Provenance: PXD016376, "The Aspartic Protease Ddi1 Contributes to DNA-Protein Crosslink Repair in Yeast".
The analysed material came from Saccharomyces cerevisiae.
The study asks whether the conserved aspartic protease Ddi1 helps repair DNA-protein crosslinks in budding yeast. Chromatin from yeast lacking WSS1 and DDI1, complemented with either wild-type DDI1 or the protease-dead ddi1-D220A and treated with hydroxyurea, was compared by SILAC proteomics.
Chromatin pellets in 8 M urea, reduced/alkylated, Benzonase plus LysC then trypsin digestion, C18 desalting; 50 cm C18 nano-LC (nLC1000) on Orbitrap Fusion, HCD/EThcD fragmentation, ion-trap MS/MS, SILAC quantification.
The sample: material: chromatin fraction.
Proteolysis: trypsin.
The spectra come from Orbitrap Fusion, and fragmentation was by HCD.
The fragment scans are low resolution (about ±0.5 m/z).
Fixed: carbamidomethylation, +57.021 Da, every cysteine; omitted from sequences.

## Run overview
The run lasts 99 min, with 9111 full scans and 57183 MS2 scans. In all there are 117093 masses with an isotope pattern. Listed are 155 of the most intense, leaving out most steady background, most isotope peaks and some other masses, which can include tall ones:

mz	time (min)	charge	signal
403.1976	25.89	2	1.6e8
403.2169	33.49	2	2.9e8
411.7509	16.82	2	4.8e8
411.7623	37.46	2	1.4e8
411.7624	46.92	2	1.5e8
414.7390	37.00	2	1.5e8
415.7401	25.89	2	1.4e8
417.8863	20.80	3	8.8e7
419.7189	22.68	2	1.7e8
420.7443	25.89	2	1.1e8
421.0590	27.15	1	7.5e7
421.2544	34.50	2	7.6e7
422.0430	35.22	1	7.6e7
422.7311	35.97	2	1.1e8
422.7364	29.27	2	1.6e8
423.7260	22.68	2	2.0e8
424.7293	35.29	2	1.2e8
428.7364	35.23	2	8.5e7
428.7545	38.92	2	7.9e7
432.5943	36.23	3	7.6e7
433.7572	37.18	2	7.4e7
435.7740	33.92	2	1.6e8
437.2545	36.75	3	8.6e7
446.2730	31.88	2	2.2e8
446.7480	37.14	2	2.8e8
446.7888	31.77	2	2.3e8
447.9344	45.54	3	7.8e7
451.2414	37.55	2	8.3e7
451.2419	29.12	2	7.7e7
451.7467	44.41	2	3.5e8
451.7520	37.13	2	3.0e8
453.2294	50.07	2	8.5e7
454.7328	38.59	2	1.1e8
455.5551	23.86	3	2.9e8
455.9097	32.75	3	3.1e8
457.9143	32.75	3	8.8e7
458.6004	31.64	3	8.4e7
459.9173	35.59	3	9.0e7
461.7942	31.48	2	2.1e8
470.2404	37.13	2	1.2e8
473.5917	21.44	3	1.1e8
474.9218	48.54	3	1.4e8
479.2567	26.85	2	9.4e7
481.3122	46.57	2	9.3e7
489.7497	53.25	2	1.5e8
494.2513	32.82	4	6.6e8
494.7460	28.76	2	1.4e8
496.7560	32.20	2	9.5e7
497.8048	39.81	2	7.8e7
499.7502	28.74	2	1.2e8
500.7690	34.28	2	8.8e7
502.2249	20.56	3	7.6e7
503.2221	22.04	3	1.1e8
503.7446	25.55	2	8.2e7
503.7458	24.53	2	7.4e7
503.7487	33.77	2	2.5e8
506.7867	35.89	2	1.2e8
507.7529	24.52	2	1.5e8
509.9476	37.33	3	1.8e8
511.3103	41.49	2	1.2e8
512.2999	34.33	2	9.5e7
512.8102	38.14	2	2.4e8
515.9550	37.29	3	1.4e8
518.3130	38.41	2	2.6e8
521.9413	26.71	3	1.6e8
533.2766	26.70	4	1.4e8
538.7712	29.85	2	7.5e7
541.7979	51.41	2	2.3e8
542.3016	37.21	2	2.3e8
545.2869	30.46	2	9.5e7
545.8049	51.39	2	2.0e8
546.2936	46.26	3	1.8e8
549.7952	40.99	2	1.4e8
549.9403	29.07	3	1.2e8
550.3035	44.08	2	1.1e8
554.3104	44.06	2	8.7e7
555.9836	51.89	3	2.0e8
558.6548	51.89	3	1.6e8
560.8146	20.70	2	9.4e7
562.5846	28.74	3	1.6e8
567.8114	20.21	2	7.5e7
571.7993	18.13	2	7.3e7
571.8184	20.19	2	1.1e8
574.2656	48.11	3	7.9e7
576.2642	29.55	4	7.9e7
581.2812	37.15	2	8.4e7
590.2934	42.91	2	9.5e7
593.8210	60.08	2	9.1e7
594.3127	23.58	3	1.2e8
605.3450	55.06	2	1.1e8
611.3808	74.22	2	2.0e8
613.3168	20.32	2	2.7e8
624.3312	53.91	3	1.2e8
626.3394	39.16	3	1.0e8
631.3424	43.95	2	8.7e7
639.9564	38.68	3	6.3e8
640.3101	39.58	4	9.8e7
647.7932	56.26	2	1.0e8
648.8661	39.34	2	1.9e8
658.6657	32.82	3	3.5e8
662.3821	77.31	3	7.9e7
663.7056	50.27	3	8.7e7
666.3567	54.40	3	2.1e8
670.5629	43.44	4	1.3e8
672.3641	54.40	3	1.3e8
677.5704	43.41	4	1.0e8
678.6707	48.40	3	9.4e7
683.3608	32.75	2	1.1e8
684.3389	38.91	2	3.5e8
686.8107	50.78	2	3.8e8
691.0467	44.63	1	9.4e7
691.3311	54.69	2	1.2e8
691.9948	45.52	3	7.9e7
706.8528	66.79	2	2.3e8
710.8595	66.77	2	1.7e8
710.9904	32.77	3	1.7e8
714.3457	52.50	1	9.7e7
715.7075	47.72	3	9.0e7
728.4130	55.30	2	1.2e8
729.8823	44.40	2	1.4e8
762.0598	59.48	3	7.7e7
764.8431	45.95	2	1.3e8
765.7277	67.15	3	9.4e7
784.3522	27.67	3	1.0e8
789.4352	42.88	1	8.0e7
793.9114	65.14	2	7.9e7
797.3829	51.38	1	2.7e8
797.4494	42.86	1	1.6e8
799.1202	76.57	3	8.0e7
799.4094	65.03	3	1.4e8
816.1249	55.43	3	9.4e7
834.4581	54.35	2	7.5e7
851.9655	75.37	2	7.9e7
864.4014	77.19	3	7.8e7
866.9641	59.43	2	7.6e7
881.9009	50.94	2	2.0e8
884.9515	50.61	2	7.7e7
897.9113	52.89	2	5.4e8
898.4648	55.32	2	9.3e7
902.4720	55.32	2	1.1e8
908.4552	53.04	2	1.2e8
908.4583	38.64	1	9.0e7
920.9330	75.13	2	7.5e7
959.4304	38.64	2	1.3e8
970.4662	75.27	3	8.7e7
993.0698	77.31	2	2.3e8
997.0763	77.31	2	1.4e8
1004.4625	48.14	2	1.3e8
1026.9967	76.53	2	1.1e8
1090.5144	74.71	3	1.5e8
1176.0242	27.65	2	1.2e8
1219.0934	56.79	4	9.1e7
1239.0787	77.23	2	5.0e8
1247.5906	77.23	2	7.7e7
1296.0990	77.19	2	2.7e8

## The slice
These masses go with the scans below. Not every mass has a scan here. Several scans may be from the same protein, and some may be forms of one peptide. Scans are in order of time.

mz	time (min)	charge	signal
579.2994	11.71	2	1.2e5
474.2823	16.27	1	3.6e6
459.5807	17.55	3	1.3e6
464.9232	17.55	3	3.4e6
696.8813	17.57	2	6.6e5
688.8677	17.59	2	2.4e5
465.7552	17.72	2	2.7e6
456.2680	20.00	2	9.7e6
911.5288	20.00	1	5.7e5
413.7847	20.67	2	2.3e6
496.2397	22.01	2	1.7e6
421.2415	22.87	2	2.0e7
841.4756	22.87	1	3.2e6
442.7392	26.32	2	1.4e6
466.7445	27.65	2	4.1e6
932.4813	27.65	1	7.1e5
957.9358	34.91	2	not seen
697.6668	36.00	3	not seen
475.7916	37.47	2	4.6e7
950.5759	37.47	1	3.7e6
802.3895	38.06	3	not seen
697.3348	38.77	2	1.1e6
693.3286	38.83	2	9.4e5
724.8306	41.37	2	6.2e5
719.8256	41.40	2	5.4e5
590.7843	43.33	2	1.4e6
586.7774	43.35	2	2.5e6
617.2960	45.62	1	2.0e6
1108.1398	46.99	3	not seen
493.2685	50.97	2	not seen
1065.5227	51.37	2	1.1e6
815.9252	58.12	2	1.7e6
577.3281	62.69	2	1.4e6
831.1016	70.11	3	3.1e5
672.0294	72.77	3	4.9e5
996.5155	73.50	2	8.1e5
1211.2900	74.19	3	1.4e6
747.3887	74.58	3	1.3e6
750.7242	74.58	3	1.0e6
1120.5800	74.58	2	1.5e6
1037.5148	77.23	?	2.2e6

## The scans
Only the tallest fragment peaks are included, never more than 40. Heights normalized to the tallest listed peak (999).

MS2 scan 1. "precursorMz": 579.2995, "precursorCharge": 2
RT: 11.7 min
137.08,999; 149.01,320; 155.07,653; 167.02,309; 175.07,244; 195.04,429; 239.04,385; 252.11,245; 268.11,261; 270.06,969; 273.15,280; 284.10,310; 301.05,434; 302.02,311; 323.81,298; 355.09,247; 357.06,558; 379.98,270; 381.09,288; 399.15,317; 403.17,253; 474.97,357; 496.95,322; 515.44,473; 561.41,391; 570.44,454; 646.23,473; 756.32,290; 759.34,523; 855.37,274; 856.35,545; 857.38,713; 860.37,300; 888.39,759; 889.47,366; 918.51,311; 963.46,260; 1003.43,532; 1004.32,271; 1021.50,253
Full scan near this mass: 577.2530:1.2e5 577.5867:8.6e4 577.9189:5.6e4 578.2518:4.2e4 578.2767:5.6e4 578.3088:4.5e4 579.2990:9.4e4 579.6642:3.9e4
Peak identities: [(137.08, "y1-H2O"), (155.07, "y1"), (252.11, "y2-H2O"), (268.11, "b2"), (270.06, "y2"), (273.15, "b4^2"), (323.81, "b5^2"), (355.09, "y6-H2O^2"), (381.09, "y3-H2O"), (399.15, "y3"), (403.17, "a3"), (570.44, "parent-H2O^2"), (646.23, "b5"), (759.34, "b6"), (888.39, "b7"), (889.47, "b7 13C"), (1003.43, "b8"), (1004.32, "b8 13C")]
Possible sequences:
* R(+10)TYNTLEDK(+8) | confident
Source protein: ISWI chromatin-remodeling complex ATPase ISW2 (ISW2, Q08773)

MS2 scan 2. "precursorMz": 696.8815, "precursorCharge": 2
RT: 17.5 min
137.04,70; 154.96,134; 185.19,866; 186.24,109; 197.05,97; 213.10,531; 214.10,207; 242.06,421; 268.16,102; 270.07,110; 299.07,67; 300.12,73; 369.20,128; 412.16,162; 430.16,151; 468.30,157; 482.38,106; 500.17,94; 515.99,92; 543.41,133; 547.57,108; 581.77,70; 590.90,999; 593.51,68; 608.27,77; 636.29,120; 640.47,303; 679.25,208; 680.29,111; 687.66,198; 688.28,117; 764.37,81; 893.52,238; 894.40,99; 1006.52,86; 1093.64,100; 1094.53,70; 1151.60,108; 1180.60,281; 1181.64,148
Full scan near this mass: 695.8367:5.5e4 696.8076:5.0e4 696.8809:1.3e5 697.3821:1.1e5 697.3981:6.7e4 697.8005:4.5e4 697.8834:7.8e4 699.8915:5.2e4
Peak identities: [(137.04, "y1-H2O"), (154.96, "y1"), (185.19, "a2"), (213.10, "b2"), (242.06, "y2"), (300.12, "b3"), (369.20, "b4-H2O"), (500.17, "y4"), (547.57, "y9^2"), (581.77, "y10-H2O^2"), (590.90, "y10^2"), (636.29, "y5"), (640.47, "y11^2"), (687.66, "parent-H2O^2"), (764.37, "y6"), (893.52, "b8 or y7"), (1006.52, "y8"), (1093.64, "y9"), (1094.53, "y9 13C"), (1151.60, "b10"), (1180.60, "y10"), (1181.64, "y10 13C")]
Possible sequences:
* IVSSIEQK(+8)EESK(+8) | confident
Source protein: Protein BMH1 (BMH1, P29311) (or a close relative)

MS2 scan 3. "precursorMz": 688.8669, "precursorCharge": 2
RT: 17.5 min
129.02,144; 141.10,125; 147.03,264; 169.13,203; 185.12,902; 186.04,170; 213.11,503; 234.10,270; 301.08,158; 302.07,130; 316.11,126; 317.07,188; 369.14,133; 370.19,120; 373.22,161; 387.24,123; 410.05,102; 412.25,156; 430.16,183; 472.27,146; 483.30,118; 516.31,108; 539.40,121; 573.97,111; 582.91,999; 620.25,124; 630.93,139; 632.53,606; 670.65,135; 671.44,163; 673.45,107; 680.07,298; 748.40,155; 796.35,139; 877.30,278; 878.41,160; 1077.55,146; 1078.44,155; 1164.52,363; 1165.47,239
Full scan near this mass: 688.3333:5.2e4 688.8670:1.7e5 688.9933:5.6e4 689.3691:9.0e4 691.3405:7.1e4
Compared with scan 2, this peptide measures about 16.03 Da lighter. The peaks in common include that scan's b2. Shifted by that mass, divided by the ion's charge: scan 2's y5 to 620.25, y6 to 748.40, y9 to 1077.55, y9^2 to 539.40, y10 to 1164.52.
Peak identities: [(129.02, "y1-H2O"), (147.03, "y1"), (185.12, "a2"), (213.11, "b2"), (234.10, "y2"), (369.14, "b4-H2O"), (387.24, "b4"), (472.27, "a5"), (539.40, "y9^2"), (582.91, "y10^2"), (620.25, "y5"), (632.53, "y11^2"), (680.07, "parent-H2O^2"), (748.40, "y6"), (877.30, "y7"), (878.41, "y7 13C"), (1077.55, "y9"), (1164.52, "y10"), (1165.47, "y10 13C")]
Possible sequences:
* IVSSIEQKEESK | confident
Source protein: Protein BMH1 (BMH1, P29311) (or a close relative)

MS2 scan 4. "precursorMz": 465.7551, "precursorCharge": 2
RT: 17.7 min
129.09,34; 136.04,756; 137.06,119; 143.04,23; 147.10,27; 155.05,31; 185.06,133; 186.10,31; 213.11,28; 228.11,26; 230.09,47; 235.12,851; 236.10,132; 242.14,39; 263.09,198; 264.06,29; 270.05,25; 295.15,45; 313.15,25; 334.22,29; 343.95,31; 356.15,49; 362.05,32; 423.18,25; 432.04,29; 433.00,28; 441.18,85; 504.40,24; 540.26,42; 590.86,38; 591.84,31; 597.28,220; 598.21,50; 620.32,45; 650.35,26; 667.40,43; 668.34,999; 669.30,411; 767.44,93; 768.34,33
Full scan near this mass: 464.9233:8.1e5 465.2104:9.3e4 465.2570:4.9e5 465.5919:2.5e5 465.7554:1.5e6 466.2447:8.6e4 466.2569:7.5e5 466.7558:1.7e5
Peak identities: [(185.06, "y1"), (235.12, "a2"), (263.09, "b2"), (295.15, "y2-H2O"), (313.15, "y2"), (334.22, "b3"), (423.18, "y3-H2O"), (441.18, "y3"), (540.26, "y4"), (597.28, "y5"), (598.21, "y5 13C"), (650.35, "y6-H2O"), (668.34, "y6"), (669.30, "y6 13C"), (767.44, "y7"), (768.34, "y7 13C")]
Possible sequences:
* YVAGVQQR(+10) | confident
Source protein: Proteasome subunit alpha type-4 (PRE6, P40303)

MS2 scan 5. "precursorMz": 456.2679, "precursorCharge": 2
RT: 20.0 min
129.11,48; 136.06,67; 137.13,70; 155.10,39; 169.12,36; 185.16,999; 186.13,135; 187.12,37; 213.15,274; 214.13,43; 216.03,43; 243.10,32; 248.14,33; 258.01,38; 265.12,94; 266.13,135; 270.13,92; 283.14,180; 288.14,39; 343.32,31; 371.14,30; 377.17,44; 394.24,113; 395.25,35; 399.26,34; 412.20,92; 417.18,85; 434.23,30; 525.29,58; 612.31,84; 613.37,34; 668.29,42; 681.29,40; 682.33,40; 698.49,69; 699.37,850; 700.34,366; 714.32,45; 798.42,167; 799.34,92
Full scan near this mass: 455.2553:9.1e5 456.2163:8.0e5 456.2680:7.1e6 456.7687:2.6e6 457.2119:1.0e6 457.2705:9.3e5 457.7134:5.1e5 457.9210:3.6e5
Against scan 2, this peptide measures about 481.23 Da lighter. Shared peaks include that scan's b2 and y1. Shifted by that mass: that scan's y6 to 283.14 (y2 here), y8 to 525.29 (y4 here), y9 to 612.31 (y5 here), y10 to 699.37 (y6 here).
Peak identities: [(137.13, "y1-H2O"), (155.10, "y1"), (185.16, "a2"), (213.15, "b2"), (265.12, "y2-H2O"), (266.13, "y2-NH3"), (283.14, "y2"), (394.24, "y3-H2O"), (412.20, "y3"), (525.29, "y4"), (612.31, "y5"), (613.37, "y5 13C"), (681.29, "y6-H2O"), (682.33, "y6-NH3"), (699.37, "y6"), (700.34, "y6 13C"), (798.42, "y7"), (799.34, "y7 13C")]
Possible sequences:
* IVSSIEQK(+8) | confident
Source protein: Protein BMH1 (BMH1, P29311) (or a close relative)

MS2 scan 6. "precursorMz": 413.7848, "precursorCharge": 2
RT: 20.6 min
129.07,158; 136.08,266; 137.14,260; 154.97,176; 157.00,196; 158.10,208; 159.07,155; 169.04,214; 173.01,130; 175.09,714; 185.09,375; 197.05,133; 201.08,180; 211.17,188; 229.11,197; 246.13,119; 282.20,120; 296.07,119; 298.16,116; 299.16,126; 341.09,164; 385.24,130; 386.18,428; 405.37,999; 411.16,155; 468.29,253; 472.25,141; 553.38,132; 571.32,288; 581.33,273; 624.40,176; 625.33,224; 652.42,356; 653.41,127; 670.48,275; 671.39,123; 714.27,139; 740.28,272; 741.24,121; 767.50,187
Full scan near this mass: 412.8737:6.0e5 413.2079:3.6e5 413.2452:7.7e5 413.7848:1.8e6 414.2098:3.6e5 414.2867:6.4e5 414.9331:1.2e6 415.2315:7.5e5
Peak identities: [(129.07, "a1"), (157.00, "y1-H2O"), (158.10, "y1-NH3"), (175.09, "y1"), (229.11, "y2-NH3"), (246.13, "y2"), (468.29, "b4"), (472.25, "y4"), (553.38, "a5 or y5-H2O"), (571.32, "y5"), (581.33, "b5"), (624.40, "a6"), (652.42, "b6"), (670.48, "y6"), (671.39, "y6 13C")]
Possible sequences:
* RVVILAR | tentative
* RVVLLAR | tentative
Leucine and isoleucine cannot be told apart here.
Source protein: Large ribosomal subunit protein eL32 (RPL32, P38061)

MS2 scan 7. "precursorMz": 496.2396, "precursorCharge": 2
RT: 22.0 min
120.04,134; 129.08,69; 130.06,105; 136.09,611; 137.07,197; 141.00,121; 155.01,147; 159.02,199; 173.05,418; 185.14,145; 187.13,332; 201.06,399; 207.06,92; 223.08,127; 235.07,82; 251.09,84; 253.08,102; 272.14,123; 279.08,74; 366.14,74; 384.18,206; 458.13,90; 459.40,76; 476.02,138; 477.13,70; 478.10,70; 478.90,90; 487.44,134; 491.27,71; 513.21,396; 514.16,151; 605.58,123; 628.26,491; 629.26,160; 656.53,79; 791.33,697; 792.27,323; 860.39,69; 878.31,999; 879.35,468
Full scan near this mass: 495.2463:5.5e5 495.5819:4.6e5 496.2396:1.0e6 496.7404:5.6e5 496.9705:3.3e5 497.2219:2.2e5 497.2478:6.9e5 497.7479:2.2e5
Peak identities: [(136.09, "imm(Y)"), (173.05, "a2"), (185.14, "y1"), (201.06, "b2"), (366.14, "y3-H2O"), (384.18, "y3"), (487.44, "parent-H2O^2"), (513.21, "y4"), (514.16, "y4 13C"), (628.26, "y5"), (629.26, "y5 13C"), (791.33, "y6"), (792.27, "y6 13C"), (860.39, "y7-H2O"), (878.31, "y7"), (879.35, "y7 13C")]
Possible sequences:
* ISYDEAQR(+10) | confident
Source protein: Eisosome protein SEG1 (SEG1, Q04279)

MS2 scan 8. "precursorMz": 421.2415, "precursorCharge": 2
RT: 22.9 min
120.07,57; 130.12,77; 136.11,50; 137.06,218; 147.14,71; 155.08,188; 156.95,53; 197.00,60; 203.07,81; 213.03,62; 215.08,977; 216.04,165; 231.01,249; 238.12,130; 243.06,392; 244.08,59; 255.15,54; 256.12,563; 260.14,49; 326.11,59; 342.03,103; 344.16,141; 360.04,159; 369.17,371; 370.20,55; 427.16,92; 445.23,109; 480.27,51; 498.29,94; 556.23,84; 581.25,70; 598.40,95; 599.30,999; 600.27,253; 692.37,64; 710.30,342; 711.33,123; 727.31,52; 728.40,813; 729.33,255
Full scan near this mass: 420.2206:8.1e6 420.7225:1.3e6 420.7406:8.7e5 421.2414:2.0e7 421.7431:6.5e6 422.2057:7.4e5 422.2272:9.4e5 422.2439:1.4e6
Peak identities: [(137.06, "y1-H2O"), (155.08, "y1"), (215.08, "a2"), (238.12, "y2-H2O"), (243.06, "b2"), (256.12, "y2"), (326.11, "b3-H2O"), (344.16, "b3"), (369.17, "y3"), (370.20, "y3 13C"), (445.23, "a4"), (480.27, "y4-H2O"), (498.29, "y4"), (581.25, "y5-H2O"), (599.30, "y5"), (600.27, "y5 13C"), (728.40, "y6"), (729.33, "y6 13C")]
Possible sequences:
* IETELTK(+8) | confident
Source protein: Protein BMH1 (BMH1, P29311) (or a close relative)

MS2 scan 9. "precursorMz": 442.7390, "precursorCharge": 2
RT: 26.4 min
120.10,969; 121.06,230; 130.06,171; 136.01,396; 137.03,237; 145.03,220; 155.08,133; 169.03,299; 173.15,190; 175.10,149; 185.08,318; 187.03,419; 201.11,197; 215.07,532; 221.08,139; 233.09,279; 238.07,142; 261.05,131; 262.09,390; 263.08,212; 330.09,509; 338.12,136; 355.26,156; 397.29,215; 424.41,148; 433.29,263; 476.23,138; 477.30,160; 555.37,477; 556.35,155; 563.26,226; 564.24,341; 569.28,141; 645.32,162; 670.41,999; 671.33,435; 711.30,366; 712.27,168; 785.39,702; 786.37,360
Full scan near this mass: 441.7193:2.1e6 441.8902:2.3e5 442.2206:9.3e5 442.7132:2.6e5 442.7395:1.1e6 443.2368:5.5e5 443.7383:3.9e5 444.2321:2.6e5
Peak identities: [(185.08, "y1"), (187.03, "a2"), (215.07, "b2"), (238.07, "y2-H2O"), (330.09, "b3"), (338.12, "y3-NH3"), (355.26, "y3"), (555.37, "y5"), (556.35, "y5 13C"), (670.41, "y6"), (671.33, "y6 13C"), (785.39, "y7"), (786.37, "y7 13C")]
Possible sequences:
* VDDISVAR(+10) | confident
Source protein: Golgi to ER traffic protein 4 (GET4, Q12125)

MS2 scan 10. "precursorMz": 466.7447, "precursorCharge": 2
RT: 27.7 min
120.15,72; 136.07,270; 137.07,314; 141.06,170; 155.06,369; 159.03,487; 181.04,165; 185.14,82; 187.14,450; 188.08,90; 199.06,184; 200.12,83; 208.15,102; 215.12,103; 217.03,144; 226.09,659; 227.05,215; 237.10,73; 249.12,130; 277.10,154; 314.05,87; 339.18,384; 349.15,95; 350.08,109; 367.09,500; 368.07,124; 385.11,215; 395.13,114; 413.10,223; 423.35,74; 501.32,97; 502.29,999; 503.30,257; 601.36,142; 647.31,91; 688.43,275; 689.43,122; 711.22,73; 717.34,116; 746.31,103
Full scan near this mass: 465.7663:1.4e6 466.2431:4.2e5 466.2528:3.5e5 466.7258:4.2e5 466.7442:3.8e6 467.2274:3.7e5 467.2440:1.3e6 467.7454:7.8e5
Peak identities: [(136.07, "imm(Y)"), (137.07, "y1-H2O"), (155.06, "y1"), (208.15, "y2-H2O"), (217.03, "a2"), (226.09, "y2"), (314.05, "b3-H2O"), (339.18, "y3"), (413.10, "b4-H2O"), (502.29, "y4"), (503.30, "y4 13C"), (601.36, "y5"), (688.43, "y6"), (689.43, "y6 13C")]
Possible sequences:
* EDSVYLAK(+8) | confident
Source protein: Protein BMH1 (BMH1, P29311) (or a close relative)

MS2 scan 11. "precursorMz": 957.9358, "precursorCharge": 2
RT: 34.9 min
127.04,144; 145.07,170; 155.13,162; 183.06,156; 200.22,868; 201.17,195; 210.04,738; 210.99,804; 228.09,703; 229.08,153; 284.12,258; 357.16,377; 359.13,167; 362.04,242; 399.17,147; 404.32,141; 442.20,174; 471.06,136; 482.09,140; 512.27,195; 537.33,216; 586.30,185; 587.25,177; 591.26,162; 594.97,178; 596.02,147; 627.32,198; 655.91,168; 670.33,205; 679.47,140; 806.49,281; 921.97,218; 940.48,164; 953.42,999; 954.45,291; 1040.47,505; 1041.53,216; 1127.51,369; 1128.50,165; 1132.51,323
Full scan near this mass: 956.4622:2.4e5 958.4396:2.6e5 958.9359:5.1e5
Peak identities: [(155.13, "y1"), (200.22, "a2"), (210.04, "b2-H2O"), (228.09, "b2"), (284.12, "y2"), (357.16, "b3"), (399.17, "y3"), (471.06, "b4"), (512.27, "y4"), (586.30, "b5"), (627.32, "y5"), (670.33, "b6-NH3"), (953.42, "y8"), (954.45, "y8 13C"), (1040.47, "y9"), (1041.53, "y9 13C"), (1127.51, "y10"), (1128.50, "y10 13C"), (1132.51, "a11")]
Possible sequences:
* NLENDTTSSPTQDLDEK(+8) | confident
Source protein: Eisosome protein SEG1 (SEG1, Q04279)

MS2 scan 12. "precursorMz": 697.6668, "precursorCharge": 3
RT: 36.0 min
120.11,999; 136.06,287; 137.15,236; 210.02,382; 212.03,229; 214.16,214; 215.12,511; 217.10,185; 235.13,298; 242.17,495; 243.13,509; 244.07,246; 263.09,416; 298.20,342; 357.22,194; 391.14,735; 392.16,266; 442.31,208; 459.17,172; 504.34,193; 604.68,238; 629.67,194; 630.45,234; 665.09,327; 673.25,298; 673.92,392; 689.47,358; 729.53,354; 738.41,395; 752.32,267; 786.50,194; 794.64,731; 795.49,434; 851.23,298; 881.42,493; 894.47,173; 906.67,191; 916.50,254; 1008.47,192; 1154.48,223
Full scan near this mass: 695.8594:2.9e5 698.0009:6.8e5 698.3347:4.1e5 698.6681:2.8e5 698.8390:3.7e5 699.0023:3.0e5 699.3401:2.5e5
Peak identities: [(120.11, "imm(F)"), (136.06, "imm(Y)"), (235.13, "a2"), (242.17, "y2"), (263.09, "b2"), (391.14, "b3"), (392.16, "b3 13C"), (442.31, "y4"), (504.34, "b4"), (629.67, "y11^2"), (673.25, "y12^2"), (794.64, "y14^2"), (851.23, "y15^2"), (894.47, "y8"), (916.50, "b16-H2O^2"), (1008.47, "y9"), (1154.48, "y10-NH3")]
Possible sequences:
* FDQILESSYNNSNHTVSK(+8) | confident
Source protein: ARS-binding factor 1 (ABF1, P14164)

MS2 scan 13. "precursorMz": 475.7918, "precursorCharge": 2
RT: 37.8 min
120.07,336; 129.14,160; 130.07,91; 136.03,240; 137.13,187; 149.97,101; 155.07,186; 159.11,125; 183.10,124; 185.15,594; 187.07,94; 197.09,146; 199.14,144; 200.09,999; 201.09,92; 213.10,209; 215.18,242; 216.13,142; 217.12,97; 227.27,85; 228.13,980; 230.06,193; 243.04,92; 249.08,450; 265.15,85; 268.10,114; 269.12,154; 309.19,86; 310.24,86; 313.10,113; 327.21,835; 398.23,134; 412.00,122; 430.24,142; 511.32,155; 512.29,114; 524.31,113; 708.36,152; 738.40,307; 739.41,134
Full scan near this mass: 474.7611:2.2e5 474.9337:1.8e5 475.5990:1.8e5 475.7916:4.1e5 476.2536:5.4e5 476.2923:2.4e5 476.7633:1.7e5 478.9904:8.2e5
Peak identities: [(155.07, "y1"), (185.15, "a2"), (200.09, "y4^2"), (213.10, "b2"), (269.12, "y3"), (309.19, "b3-H2O"), (310.24, "b3-NH3"), (327.21, "b3"), (398.23, "y4"), (511.32, "y5"), (738.40, "y7")]
Possible sequences:
* VINLIEGGK(+8) | confident
Source protein: E3 ubiquitin-protein ligase TOM1 (TOM1, Q03280)

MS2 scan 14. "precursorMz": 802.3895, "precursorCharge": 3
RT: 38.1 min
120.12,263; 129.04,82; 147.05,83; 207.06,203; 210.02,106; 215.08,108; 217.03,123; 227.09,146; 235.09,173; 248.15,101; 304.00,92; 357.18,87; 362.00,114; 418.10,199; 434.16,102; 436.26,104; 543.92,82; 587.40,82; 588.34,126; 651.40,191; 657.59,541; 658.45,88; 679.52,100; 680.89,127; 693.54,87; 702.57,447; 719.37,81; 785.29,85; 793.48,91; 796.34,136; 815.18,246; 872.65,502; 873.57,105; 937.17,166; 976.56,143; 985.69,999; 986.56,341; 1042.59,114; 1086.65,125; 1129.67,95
Peak identities: [(120.12, "imm(F)"), (147.05, "y1"), (207.06, "a2"), (235.09, "b2"), (248.15, "y2"), (418.10, "b4-H2O or b8^2"), (434.16, "y4"), (436.26, "b4"), (543.92, "y15^3 or y10^2"), (651.40, "b12-H2O^2 or y18-H2O^3"), (657.59, "y18^3"), (815.18, "y15^2"), (872.65, "y16^2 or b16^2"), (937.17, "b17^2 or y17^2"), (976.56, "y18-H2O^2"), (985.69, "y18^2"), (1042.59, "y19^2"), (1086.65, "y10"), (1129.67, "y21^2")]
Possible sequences:
* FSSNPEN(deam)GESRLPQAQEVSVTK | fairly confident
Source protein: Eisosome protein SEG1 (SEG1, Q04279)

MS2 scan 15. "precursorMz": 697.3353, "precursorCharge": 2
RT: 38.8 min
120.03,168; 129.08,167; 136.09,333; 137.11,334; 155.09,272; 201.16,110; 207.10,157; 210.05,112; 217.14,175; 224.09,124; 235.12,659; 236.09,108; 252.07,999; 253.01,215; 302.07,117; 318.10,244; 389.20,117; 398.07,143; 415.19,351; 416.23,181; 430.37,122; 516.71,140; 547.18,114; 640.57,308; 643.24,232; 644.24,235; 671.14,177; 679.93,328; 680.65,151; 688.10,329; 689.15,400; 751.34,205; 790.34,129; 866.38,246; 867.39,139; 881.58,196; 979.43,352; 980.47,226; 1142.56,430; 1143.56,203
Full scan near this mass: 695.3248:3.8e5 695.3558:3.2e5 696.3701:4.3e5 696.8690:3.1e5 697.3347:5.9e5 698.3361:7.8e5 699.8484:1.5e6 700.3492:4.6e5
Peak identities: [(120.03, "imm(F)"), (136.09, "imm(Y)"), (137.11, "y1-H2O"), (155.09, "y1"), (224.09, "a2"), (235.12, "b2-NH3"), (252.07, "b2"), (318.10, "y2"), (389.20, "y3"), (398.07, "b3-NH3"), (415.19, "b3"), (640.57, "y10^2"), (643.24, "b5"), (688.10, "parent-H2O^2"), (689.15, "parent-NH3^2"), (751.34, "y6"), (790.34, "b6"), (866.38, "y7"), (867.39, "y7 13C"), (979.43, "y8"), (980.47, "y8 13C"), (1142.56, "y9"), (1143.56, "y9 13C")]
Possible sequences:
* NHYLDFSQAYK(+8) | confident
Source protein: Golgi to ER traffic protein 4 (GET4, Q12125)

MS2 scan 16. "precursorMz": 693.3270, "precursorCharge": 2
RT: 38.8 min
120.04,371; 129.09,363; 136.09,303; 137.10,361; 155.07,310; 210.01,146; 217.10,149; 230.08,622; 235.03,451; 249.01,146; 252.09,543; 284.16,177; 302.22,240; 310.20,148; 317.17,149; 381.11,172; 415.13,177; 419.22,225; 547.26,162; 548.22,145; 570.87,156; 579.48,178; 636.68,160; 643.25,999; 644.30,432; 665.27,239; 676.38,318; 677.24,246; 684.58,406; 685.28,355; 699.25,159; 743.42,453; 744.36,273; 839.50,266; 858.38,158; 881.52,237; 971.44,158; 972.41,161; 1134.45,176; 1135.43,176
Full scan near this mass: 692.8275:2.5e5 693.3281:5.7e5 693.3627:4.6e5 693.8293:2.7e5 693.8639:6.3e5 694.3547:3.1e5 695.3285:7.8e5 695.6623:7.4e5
Against scan 15, this peptide measures about 8.02 Da lighter. Recurring here: scan 15's b2, b3 and b5. Moved by the same mass: that scan's y2 to 310.20, y3 to 381.11, y6 to 743.42, y7 to 858.38, y8 to 971.44.
Peak identities: [(120.04, "imm(F)"), (129.09, "y1-H2O"), (136.09, "imm(Y)"), (235.03, "b2-NH3"), (252.09, "b2"), (310.20, "y2"), (381.11, "y3"), (415.13, "b3"), (643.25, "b5"), (644.30, "b5 13C"), (684.58, "parent-H2O^2"), (685.28, "parent-NH3^2"), (743.42, "y6"), (744.36, "y6 13C"), (858.38, "y7"), (971.44, "y8"), (1134.45, "y9")]
Possible sequences:
* NHYLDFSQAYK | confident
Source protein: Golgi to ER traffic protein 4 (GET4, Q12125)

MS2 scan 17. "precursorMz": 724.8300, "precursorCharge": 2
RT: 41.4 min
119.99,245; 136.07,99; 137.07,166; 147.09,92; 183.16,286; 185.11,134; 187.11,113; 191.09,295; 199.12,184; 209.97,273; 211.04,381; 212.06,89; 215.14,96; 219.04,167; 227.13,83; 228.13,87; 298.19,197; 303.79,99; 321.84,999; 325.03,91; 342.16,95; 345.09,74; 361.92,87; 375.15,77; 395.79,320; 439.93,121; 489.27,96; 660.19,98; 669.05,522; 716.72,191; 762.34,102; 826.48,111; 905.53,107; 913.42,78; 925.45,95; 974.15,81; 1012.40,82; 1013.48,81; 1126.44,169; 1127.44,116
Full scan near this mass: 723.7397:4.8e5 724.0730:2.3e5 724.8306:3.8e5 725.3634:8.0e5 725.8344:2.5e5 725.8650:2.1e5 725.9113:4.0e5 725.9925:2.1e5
Peak identities: [(119.99, "imm(F)"), (185.11, "y1"), (191.09, "a2"), (219.04, "b2"), (298.19, "y2"), (826.48, "y7"), (913.42, "y8"), (1126.44, "y10-NH3"), (1127.44, "y10-NH3 13C")]
Possible sequences:
* AFSDDSGENIDLR(+10) | fairly confident
Source protein: E3 ubiquitin-protein ligase TOM1 (TOM1, Q03280)

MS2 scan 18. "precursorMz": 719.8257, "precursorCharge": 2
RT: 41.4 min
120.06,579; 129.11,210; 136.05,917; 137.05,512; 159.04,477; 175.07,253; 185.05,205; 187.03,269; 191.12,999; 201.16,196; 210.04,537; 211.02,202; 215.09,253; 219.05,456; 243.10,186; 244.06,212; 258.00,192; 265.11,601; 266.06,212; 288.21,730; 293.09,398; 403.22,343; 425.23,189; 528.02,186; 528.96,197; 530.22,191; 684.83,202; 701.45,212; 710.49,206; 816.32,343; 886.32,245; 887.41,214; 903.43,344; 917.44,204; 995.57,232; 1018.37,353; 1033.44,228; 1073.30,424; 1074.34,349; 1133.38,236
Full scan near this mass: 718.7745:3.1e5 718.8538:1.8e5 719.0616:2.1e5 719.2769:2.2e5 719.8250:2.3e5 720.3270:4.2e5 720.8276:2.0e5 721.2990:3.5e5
Relative to scan 17, the neutral mass is about 10.01 Da lighter. The peaks in common include that scan's b2. Shifted by that mass: that scan's y1 to 175.07, y2 to 288.21, y7 to 816.32, y8 to 903.43.
Peak identities: [(120.06, "imm(F)"), (175.07, "y1"), (191.12, "a2"), (201.16, "b2-H2O"), (219.05, "b2"), (288.21, "y2"), (403.22, "y3"), (816.32, "y7"), (886.32, "y8-NH3"), (903.43, "y8"), (1018.37, "y9"), (1133.38, "y10 or b11-H2O")]
Possible sequences:
* AFSDDSGENIDLR | confident
Source protein: E3 ubiquitin-protein ligase TOM1 (TOM1, Q03280)

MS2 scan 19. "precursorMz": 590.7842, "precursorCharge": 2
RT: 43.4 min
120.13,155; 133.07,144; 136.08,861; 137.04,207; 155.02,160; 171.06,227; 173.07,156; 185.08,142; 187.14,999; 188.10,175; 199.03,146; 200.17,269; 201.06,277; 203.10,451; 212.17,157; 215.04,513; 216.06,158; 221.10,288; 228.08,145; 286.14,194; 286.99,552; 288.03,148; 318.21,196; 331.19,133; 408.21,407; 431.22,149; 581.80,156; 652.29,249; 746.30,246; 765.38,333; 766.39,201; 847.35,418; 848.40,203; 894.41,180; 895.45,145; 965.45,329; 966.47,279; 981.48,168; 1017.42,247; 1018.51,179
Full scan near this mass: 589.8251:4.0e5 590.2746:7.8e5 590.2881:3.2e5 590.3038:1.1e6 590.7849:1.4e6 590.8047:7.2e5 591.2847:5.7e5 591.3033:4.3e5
Peak identities: [(120.13, "imm(F)"), (155.02, "y1"), (203.10, "b2-H2O"), (221.10, "b2"), (431.22, "y3"), (581.80, "parent-H2O^2"), (746.30, "y6"), (847.35, "y7"), (848.40, "y7 13C"), (1017.42, "y9"), (1018.51, "y9 13C")]
Possible sequences:
* YGLTAEDFEK(+8) | confident
Source protein: ARS-binding factor 1 (ABF1, P14164)

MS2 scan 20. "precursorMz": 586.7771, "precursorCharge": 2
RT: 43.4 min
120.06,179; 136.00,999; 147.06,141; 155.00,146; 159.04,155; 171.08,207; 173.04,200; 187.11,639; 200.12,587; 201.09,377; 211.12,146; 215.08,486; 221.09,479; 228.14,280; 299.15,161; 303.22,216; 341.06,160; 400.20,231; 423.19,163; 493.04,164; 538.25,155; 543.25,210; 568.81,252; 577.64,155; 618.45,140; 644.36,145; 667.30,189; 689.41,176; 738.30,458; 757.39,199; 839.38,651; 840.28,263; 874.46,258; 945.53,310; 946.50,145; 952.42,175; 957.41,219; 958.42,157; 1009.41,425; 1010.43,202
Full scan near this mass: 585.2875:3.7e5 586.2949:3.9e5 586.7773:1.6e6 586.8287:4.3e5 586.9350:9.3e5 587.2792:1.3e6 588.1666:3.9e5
Compared with scan 19, this peptide measures about 8.01 Da lighter. Shared peaks include that scan's b2. Moved by the same mass: scan 19's y1 to 147.06, y3 to 423.19, y6 to 738.30, y7 to 839.38, y9 to 1009.41.
Peak identities: [(120.06, "imm(F)"), (147.06, "y1"), (221.09, "b2"), (423.19, "y3"), (538.25, "y4"), (577.64, "parent-H2O^2"), (667.30, "y5"), (738.30, "y6"), (839.38, "y7"), (840.28, "y7 13C"), (952.42, "y8"), (1009.41, "y9"), (1010.43, "y9 13C")]
Possible sequences:
* YGLTAEDFEK | confident
Source protein: ARS-binding factor 1 (ABF1, P14164)

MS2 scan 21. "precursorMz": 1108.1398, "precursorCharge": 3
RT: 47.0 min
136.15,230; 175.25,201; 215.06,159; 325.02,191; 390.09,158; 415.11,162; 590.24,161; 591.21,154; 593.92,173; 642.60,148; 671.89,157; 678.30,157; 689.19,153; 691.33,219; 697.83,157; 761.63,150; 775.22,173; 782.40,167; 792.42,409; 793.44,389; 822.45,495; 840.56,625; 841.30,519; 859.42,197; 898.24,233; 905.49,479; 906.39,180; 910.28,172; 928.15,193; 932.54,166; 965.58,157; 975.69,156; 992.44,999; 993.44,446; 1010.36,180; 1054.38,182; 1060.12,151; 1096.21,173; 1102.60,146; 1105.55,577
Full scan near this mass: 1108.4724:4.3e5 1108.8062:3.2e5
Peak identities: [(136.15, "imm(Y)"), (175.25, "y1 or b2"), (390.09, "y3"), (590.24, "y5"), (691.33, "y6"), (792.42, "y7"), (822.45, "b16^2"), (840.56, "y16^2"), (841.30, "b9-H2O"), (859.42, "b9"), (905.49, "y8"), (992.44, "y9 or b20^2"), (1105.55, "y10")]
Possible sequences:
* SSGSSNHDSSMYSDNSPAN(deam)GAYLSLTTAENTR | fairly confident
Source protein: Eisosome protein SEG1 (SEG1, Q04279)

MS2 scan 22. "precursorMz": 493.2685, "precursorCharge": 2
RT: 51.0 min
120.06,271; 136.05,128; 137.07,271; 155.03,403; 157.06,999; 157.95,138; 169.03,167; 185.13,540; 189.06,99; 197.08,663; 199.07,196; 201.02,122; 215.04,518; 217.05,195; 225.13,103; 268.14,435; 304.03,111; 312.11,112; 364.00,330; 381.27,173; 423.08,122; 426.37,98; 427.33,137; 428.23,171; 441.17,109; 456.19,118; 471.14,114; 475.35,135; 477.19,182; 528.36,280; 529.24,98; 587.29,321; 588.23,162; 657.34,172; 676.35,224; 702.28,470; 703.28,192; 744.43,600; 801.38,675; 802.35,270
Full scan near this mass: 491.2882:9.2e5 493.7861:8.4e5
Peak identities: [(137.07, "y1-H2O"), (155.03, "y1"), (157.06, "a2"), (185.13, "b2"), (268.14, "y2"), (381.27, "b4-H2O or y3-H2O"), (456.19, "y4"), (587.29, "y5"), (588.23, "y5 13C"), (702.28, "y6"), (703.28, "y6 13C"), (801.38, "y7"), (802.35, "y7 13C")]
Possible sequences:
* ALVDMGMLK(+8) | confident
Source protein: Saccharopine dehydrogenase [NADP(+), L-glutamate-forming] (LYS9, P38999)

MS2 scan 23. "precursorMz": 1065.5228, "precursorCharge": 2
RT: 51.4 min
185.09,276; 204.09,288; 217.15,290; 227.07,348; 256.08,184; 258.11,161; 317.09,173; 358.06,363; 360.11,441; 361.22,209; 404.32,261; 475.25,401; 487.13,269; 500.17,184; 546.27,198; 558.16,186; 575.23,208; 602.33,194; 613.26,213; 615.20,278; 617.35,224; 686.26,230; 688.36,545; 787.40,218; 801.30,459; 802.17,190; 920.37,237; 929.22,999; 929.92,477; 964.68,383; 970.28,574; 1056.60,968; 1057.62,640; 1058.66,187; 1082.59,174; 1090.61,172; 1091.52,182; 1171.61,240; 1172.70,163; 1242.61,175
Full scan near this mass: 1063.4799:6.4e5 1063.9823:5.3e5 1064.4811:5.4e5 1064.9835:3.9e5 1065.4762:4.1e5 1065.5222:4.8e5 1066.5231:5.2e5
Peak identities: [(185.09, "b2-H2O"), (204.09, "y2"), (256.08, "b3-H2O"), (317.09, "y3"), (404.32, "y4"), (475.25, "y5"), (500.17, "b5"), (546.27, "y6"), (613.26, "b6-H2O"), (617.35, "y7"), (688.36, "y8"), (787.40, "y9"), (929.22, "y19^2"), (964.68, "y20^2"), (1171.61, "y13"), (1172.70, "y13 13C"), (1242.61, "y14")]
Possible sequences:
* TTAPEMEQADPTAVAAAASIGK | confident
Source protein: Eisosome protein SEG1 (SEG1, Q04279)

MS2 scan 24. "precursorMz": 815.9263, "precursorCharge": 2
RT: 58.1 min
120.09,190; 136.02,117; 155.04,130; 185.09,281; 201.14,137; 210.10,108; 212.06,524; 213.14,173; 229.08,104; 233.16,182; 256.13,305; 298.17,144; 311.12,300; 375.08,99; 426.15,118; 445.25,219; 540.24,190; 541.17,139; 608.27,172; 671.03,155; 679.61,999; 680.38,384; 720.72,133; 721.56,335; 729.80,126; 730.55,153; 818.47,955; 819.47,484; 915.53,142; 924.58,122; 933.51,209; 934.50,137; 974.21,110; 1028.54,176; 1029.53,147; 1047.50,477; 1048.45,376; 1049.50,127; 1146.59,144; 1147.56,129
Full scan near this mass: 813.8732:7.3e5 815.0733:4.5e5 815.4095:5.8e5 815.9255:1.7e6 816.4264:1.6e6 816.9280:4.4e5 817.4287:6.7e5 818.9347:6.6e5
Peak identities: [(120.09, "imm(F)"), (136.02, "imm(Y)"), (155.04, "b2-H2O"), (185.09, "y1"), (256.13, "b3-H2O"), (298.17, "y2"), (445.25, "y3"), (608.27, "y4"), (679.61, "y11^2"), (721.56, "y5"), (729.80, "y12^2"), (818.47, "y6"), (819.47, "y6 13C"), (915.53, "y7-H2O"), (933.51, "y7"), (934.50, "y7 13C"), (1047.50, "y8"), (1048.45, "y8 13C"), (1146.59, "y9"), (1147.56, "y9 13C")]
Possible sequences:
* ATTPNVNDPIYFLR(+10) | confident
Source protein: Sec sixty-one protein homolog (SSH1, P38353)

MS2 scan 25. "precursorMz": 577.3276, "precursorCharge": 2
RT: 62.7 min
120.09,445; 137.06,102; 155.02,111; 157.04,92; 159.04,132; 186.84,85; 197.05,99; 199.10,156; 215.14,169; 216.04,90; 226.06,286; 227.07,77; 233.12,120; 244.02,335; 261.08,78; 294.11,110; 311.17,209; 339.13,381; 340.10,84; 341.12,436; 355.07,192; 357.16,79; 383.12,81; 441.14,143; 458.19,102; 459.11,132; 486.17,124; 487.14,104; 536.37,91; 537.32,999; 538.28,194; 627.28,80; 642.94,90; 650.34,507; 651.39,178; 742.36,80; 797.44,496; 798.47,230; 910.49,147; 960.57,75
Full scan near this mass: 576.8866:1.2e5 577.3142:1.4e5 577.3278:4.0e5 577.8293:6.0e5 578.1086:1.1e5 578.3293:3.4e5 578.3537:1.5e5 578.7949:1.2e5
Peak identities: [(120.09, "imm(F)"), (137.06, "y1-H2O"), (155.02, "y1"), (159.04, "imm(W)"), (226.06, "b2-H2O"), (244.02, "b2"), (339.13, "b3-H2O"), (341.12, "y2"), (357.16, "b3"), (486.17, "b4-H2O"), (537.32, "y4"), (538.28, "y4 13C"), (650.34, "y5"), (651.39, "y5 13C"), (797.44, "y6"), (798.47, "y6 13C"), (910.49, "y7")]
Possible sequences:
* ENLFLPVWK(+8) | confident
Source protein: Multisite-specific tRNA:(cytosine-C(5))-methyltransferase (NCL1, P38205)

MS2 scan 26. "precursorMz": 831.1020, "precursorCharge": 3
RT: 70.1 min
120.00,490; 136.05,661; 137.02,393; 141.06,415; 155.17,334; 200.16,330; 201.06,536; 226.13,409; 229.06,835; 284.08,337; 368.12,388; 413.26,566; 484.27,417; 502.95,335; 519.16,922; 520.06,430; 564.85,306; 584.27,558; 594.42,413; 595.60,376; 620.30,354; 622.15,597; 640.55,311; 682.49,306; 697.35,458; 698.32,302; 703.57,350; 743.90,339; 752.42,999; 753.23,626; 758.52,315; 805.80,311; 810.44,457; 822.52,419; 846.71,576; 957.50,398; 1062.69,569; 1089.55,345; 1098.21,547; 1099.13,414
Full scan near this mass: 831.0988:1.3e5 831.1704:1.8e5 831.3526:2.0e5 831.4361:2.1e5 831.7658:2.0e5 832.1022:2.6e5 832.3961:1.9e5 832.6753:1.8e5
Peak identities: [(120.00, "imm(F)"), (200.16, "y2-H2O"), (284.08, "b3"), (1062.69, "y9")]
Possible sequences:
* SPVMADLNGGLQFVPELKEFTAK | doubtful

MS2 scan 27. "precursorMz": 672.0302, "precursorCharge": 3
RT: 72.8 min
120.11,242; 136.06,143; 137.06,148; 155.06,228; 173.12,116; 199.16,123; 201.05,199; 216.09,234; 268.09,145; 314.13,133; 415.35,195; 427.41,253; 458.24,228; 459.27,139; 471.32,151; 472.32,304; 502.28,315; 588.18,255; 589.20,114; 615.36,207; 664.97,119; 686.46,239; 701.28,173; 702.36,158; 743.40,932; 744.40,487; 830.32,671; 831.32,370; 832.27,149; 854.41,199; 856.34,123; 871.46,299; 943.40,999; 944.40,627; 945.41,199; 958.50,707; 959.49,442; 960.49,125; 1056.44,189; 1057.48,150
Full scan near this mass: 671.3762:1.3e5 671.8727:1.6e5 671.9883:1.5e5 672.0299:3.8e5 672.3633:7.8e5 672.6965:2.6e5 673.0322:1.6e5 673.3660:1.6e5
Peak identities: [(120.11, "imm(F)"), (136.06, "imm(Y)"), (137.06, "y1-H2O"), (155.06, "y1"), (268.09, "y2"), (415.35, "y3"), (472.32, "b8^2"), (502.28, "y4"), (588.18, "b5"), (589.20, "b5 13C"), (615.36, "y5"), (664.97, "b12^2"), (686.46, "y6"), (701.28, "b6"), (743.40, "y7"), (744.40, "y7 13C"), (830.32, "b7"), (831.32, "b7 13C"), (854.41, "y8-NH3"), (871.46, "y8"), (943.40, "b8"), (944.40, "b8 13C"), (958.50, "y9"), (959.49, "y9 13C"), (1056.44, "b9"), (1057.48, "b9 13C")]
Possible sequences:
* SYEHAIELISQGALSFLK(+8) | confident
Source protein: Golgi to ER traffic protein 4 (GET4, Q12125)

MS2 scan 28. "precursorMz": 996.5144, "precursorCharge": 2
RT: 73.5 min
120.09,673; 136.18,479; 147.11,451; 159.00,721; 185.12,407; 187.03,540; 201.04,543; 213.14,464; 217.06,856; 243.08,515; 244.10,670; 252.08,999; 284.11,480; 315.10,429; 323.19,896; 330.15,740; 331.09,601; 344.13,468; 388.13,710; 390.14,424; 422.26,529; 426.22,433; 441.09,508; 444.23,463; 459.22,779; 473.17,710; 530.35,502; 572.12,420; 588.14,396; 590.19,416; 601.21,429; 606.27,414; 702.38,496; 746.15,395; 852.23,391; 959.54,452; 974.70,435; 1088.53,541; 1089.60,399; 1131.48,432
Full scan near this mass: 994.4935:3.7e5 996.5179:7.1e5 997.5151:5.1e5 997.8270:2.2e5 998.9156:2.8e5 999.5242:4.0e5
Peak identities: [(120.09, "imm(F)"), (136.18, "imm(Y)"), (217.06, "b2"), (252.08, "y2"), (323.19, "y3"), (330.15, "b3"), (422.26, "y4"), (459.22, "b4"), (606.27, "b5"), (959.54, "y8"), (1088.53, "y9"), (1089.60, "y9 13C")]
Possible sequences:
* SELEFLGQEYFNIVAPK(+8) | confident
Source protein: Golgi to ER traffic protein 4 (GET4, Q12125)

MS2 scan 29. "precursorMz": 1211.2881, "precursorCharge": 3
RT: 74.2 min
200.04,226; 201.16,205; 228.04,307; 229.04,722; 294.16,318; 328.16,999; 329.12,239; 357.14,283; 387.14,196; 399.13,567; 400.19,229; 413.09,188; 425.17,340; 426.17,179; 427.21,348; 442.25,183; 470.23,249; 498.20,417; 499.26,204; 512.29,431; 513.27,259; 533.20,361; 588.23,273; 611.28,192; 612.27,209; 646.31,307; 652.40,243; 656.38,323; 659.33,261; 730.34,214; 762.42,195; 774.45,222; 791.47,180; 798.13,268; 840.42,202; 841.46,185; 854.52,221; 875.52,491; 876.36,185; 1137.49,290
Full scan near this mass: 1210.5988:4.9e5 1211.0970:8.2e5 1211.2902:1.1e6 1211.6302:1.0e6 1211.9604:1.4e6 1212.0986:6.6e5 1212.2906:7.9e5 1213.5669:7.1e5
Peak identities: [(200.04, "a2"), (228.04, "b2"), (357.14, "b3"), (387.14, "y3-NH3"), (442.25, "a4"), (470.23, "b4"), (498.20, "b9^2"), (533.20, "y4"), (646.31, "y5"), (652.40, "b6-H2O"), (656.38, "b12^2"), (762.42, "b14^2"), (774.45, "y6"), (798.13, "b15^2"), (854.52, "b16^2"), (875.52, "y7"), (876.36, "y7 13C"), (1137.49, "y9")]
Possible sequences:
* NIEITVVKPDSDIVALSSEEINQYVTQIEQEK | fairly confident
Source protein: Proteasome subunit alpha type-4 (PRE6, P40303)

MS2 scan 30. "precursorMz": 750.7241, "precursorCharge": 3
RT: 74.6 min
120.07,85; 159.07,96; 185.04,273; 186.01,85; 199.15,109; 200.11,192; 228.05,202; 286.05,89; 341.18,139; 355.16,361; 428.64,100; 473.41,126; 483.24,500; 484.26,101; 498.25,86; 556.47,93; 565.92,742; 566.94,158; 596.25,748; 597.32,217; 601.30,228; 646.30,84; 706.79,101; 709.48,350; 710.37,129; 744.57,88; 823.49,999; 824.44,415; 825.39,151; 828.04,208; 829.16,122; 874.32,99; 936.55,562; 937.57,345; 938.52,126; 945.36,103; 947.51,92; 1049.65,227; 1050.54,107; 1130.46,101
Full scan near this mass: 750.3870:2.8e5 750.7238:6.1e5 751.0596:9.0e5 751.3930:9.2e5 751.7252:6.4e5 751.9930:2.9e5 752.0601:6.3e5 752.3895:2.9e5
Peak identities: [(185.04, "y1"), (286.05, "b3"), (355.16, "y3"), (483.24, "y4"), (484.26, "y4 13C"), (565.92, "b11^2"), (596.25, "y5"), (597.32, "y5 13C"), (601.30, "b12^2"), (709.48, "y6"), (710.37, "y6 13C"), (823.49, "y7"), (824.44, "y7 13C"), (828.04, "b16^2"), (874.32, "b8"), (936.55, "y8"), (937.57, "y8 13C"), (945.36, "b9"), (1049.65, "y9"), (1050.54, "y9 13C"), (1130.46, "b11")]
Possible sequences:
* VGEDDQTEAQGALINLIQGLR(+10) | confident
Source protein: Sec sixty-one protein homolog (SSH1, P38353)

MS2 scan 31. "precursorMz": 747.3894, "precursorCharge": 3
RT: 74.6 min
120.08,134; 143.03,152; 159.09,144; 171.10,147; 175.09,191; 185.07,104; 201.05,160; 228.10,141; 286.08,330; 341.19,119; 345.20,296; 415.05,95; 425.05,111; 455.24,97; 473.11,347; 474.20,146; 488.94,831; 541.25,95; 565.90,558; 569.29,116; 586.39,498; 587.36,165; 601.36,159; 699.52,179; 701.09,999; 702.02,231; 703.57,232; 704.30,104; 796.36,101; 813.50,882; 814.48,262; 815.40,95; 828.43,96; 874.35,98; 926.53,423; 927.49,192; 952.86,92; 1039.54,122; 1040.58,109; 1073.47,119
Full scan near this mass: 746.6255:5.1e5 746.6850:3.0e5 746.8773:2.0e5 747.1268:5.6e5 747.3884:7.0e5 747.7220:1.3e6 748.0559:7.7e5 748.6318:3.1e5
Relative to scan 30, this peptide measures about 10.00 Da lighter. The peaks in common include that scan's b3, b8, b11^2 and b12^2. Shifted by that mass: scan 30's y1 to 175.09, y3 to 345.20, y4 to 473.11, y5 to 586.39, y6 to 699.52.
Peak identities: [(175.09, "y1"), (201.05, "b4^2"), (286.08, "b3"), (345.20, "y3"), (455.24, "y4-H2O"), (473.11, "y4"), (474.20, "y4 13C"), (565.90, "b11^2"), (569.29, "y5-NH3"), (586.39, "y5"), (587.36, "y5 13C"), (601.36, "b12^2"), (699.52, "y6"), (796.36, "y7-NH3"), (813.50, "y7"), (814.48, "y7 13C"), (874.35, "b8"), (926.53, "y8"), (927.49, "y8 13C"), (1039.54, "y9"), (1073.47, "b10")]
Possible sequences:
* VGEDDQTEAQGALINLIQGLR | confident
Source protein: Sec sixty-one protein homolog (SSH1, P38353)

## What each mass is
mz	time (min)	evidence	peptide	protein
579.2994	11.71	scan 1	R(+10)TYNTLEDK(+8)	ISW2
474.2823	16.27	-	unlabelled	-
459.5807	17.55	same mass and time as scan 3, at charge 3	IVSSIEQKEESK	BMH1 (or a close relative)
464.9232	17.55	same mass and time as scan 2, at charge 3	IVSSIEQK(+8)EESK(+8)	BMH1 (or a close relative)
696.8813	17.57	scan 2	IVSSIEQK(+8)EESK(+8)	BMH1 (or a close relative)
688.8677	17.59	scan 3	IVSSIEQKEESK	BMH1 (or a close relative)
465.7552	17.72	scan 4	YVAGVQQR(+10)	PRE6
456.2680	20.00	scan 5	IVSSIEQK(+8)	BMH1 (or a close relative)
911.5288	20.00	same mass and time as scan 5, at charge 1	IVSSIEQK(+8)	BMH1 (or a close relative)
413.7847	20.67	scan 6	RVVILAR (I or L uncertain)	RPL32
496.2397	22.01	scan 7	ISYDEAQR(+10)	SEG1
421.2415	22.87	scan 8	IETELTK(+8)	BMH1 (or a close relative)
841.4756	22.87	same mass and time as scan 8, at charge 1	IETELTK(+8)	BMH1 (or a close relative)
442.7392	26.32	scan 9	VDDISVAR(+10)	GET4
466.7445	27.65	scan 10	EDSVYLAK(+8)	BMH1 (or a close relative)
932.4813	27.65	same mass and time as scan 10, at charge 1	EDSVYLAK(+8)	BMH1 (or a close relative)
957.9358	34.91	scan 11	NLENDTTSSPTQDLDEK(+8)	SEG1
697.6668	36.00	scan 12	FDQILESSYNNSNHTVSK(+8)	ABF1
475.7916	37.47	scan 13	VINLIEGGK(+8)	TOM1
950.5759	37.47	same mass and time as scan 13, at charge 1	VINLIEGGK(+8)	TOM1
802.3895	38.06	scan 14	FSSNPEN(deam)GESRLPQAQEVSVTK	SEG1
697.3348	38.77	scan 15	NHYLDFSQAYK(+8)	GET4
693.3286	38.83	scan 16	NHYLDFSQAYK	GET4
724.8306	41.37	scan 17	AFSDDSGENIDLR(+10)	TOM1
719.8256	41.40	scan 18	AFSDDSGENIDLR	TOM1
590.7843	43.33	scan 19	YGLTAEDFEK(+8)	ABF1
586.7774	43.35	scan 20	YGLTAEDFEK	ABF1
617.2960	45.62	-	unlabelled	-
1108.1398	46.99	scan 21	SSGSSNHDSSMYSDNSPAN(deam)GAYLSLTTAENTR	SEG1
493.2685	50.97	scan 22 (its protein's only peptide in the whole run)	ALVDMGMLK(+8)	LYS9 (rests on one peptide)
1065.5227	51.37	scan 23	TTAPEMEQADPTAVAAAASIGK	SEG1
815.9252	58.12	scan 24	ATTPNVNDPIYFLR(+10)	SSH1
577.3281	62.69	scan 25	ENLFLPVWK(+8)	NCL1
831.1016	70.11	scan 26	SPVMADLNGGLQFVPELKEFTAK (only a guess)	-
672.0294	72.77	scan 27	SYEHAIELISQGALSFLK(+8)	GET4
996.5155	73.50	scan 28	SELEFLGQEYFNIVAPK(+8)	GET4
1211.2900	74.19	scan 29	NIEITVVKPDSDIVALSSEEINQYVTQIEQEK	PRE6
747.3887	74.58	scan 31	VGEDDQTEAQGALINLIQGLR	SSH1
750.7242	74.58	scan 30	VGEDDQTEAQGALINLIQGLR(+10)	SSH1
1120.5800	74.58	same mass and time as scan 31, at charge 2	VGEDDQTEAQGALINLIQGLR	SSH1
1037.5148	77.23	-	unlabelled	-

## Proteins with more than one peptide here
- Scans 2, 3, 5, 8 and 10: 4 peptides of Protein BMH1 (BMH1, P29311). These scans cover residues 6-13, 63-74 and 91-97 of its 267 residues. Each could also come from a close relative.
- Scans 4 and 29: 2 peptides of Proteasome subunit alpha type-4 (PRE6, P40303). These scans cover residues 112-119 and 209-240 of its 254 residues.
- Scans 7, 11, 14, 21 and 23: 5 peptides of Eisosome protein SEG1 (SEG1, Q04279). These scans cover residues 6-27, 144-151, 442-458, 587-618 and 921-942 of its 960 residues.
- Scans 9, 15, 16, 27 and 28: 4 peptides of Golgi to ER traffic protein 4 (GET4, Q12125). These scans cover residues 48-65, 90-97 and 268-295 of its 312 residues.
- Scans 12, 19 and 20: 2 peptides of ARS-binding factor 1 (ABF1, P14164). These scans cover residues 366-383 and 403-412 of its 731 residues.
- Scans 13, 17 and 18: 2 peptides of E3 ubiquitin-protein ligase TOM1 (TOM1, Q03280). These scans cover residues 279-291 and 3080-3088 of its 3268 residues.
- Scans 24, 30 and 31: 2 peptides of Sec sixty-one protein homolog (SSH1, P38353). These scans cover residues 56-69 and 205-225 of its 490 residues.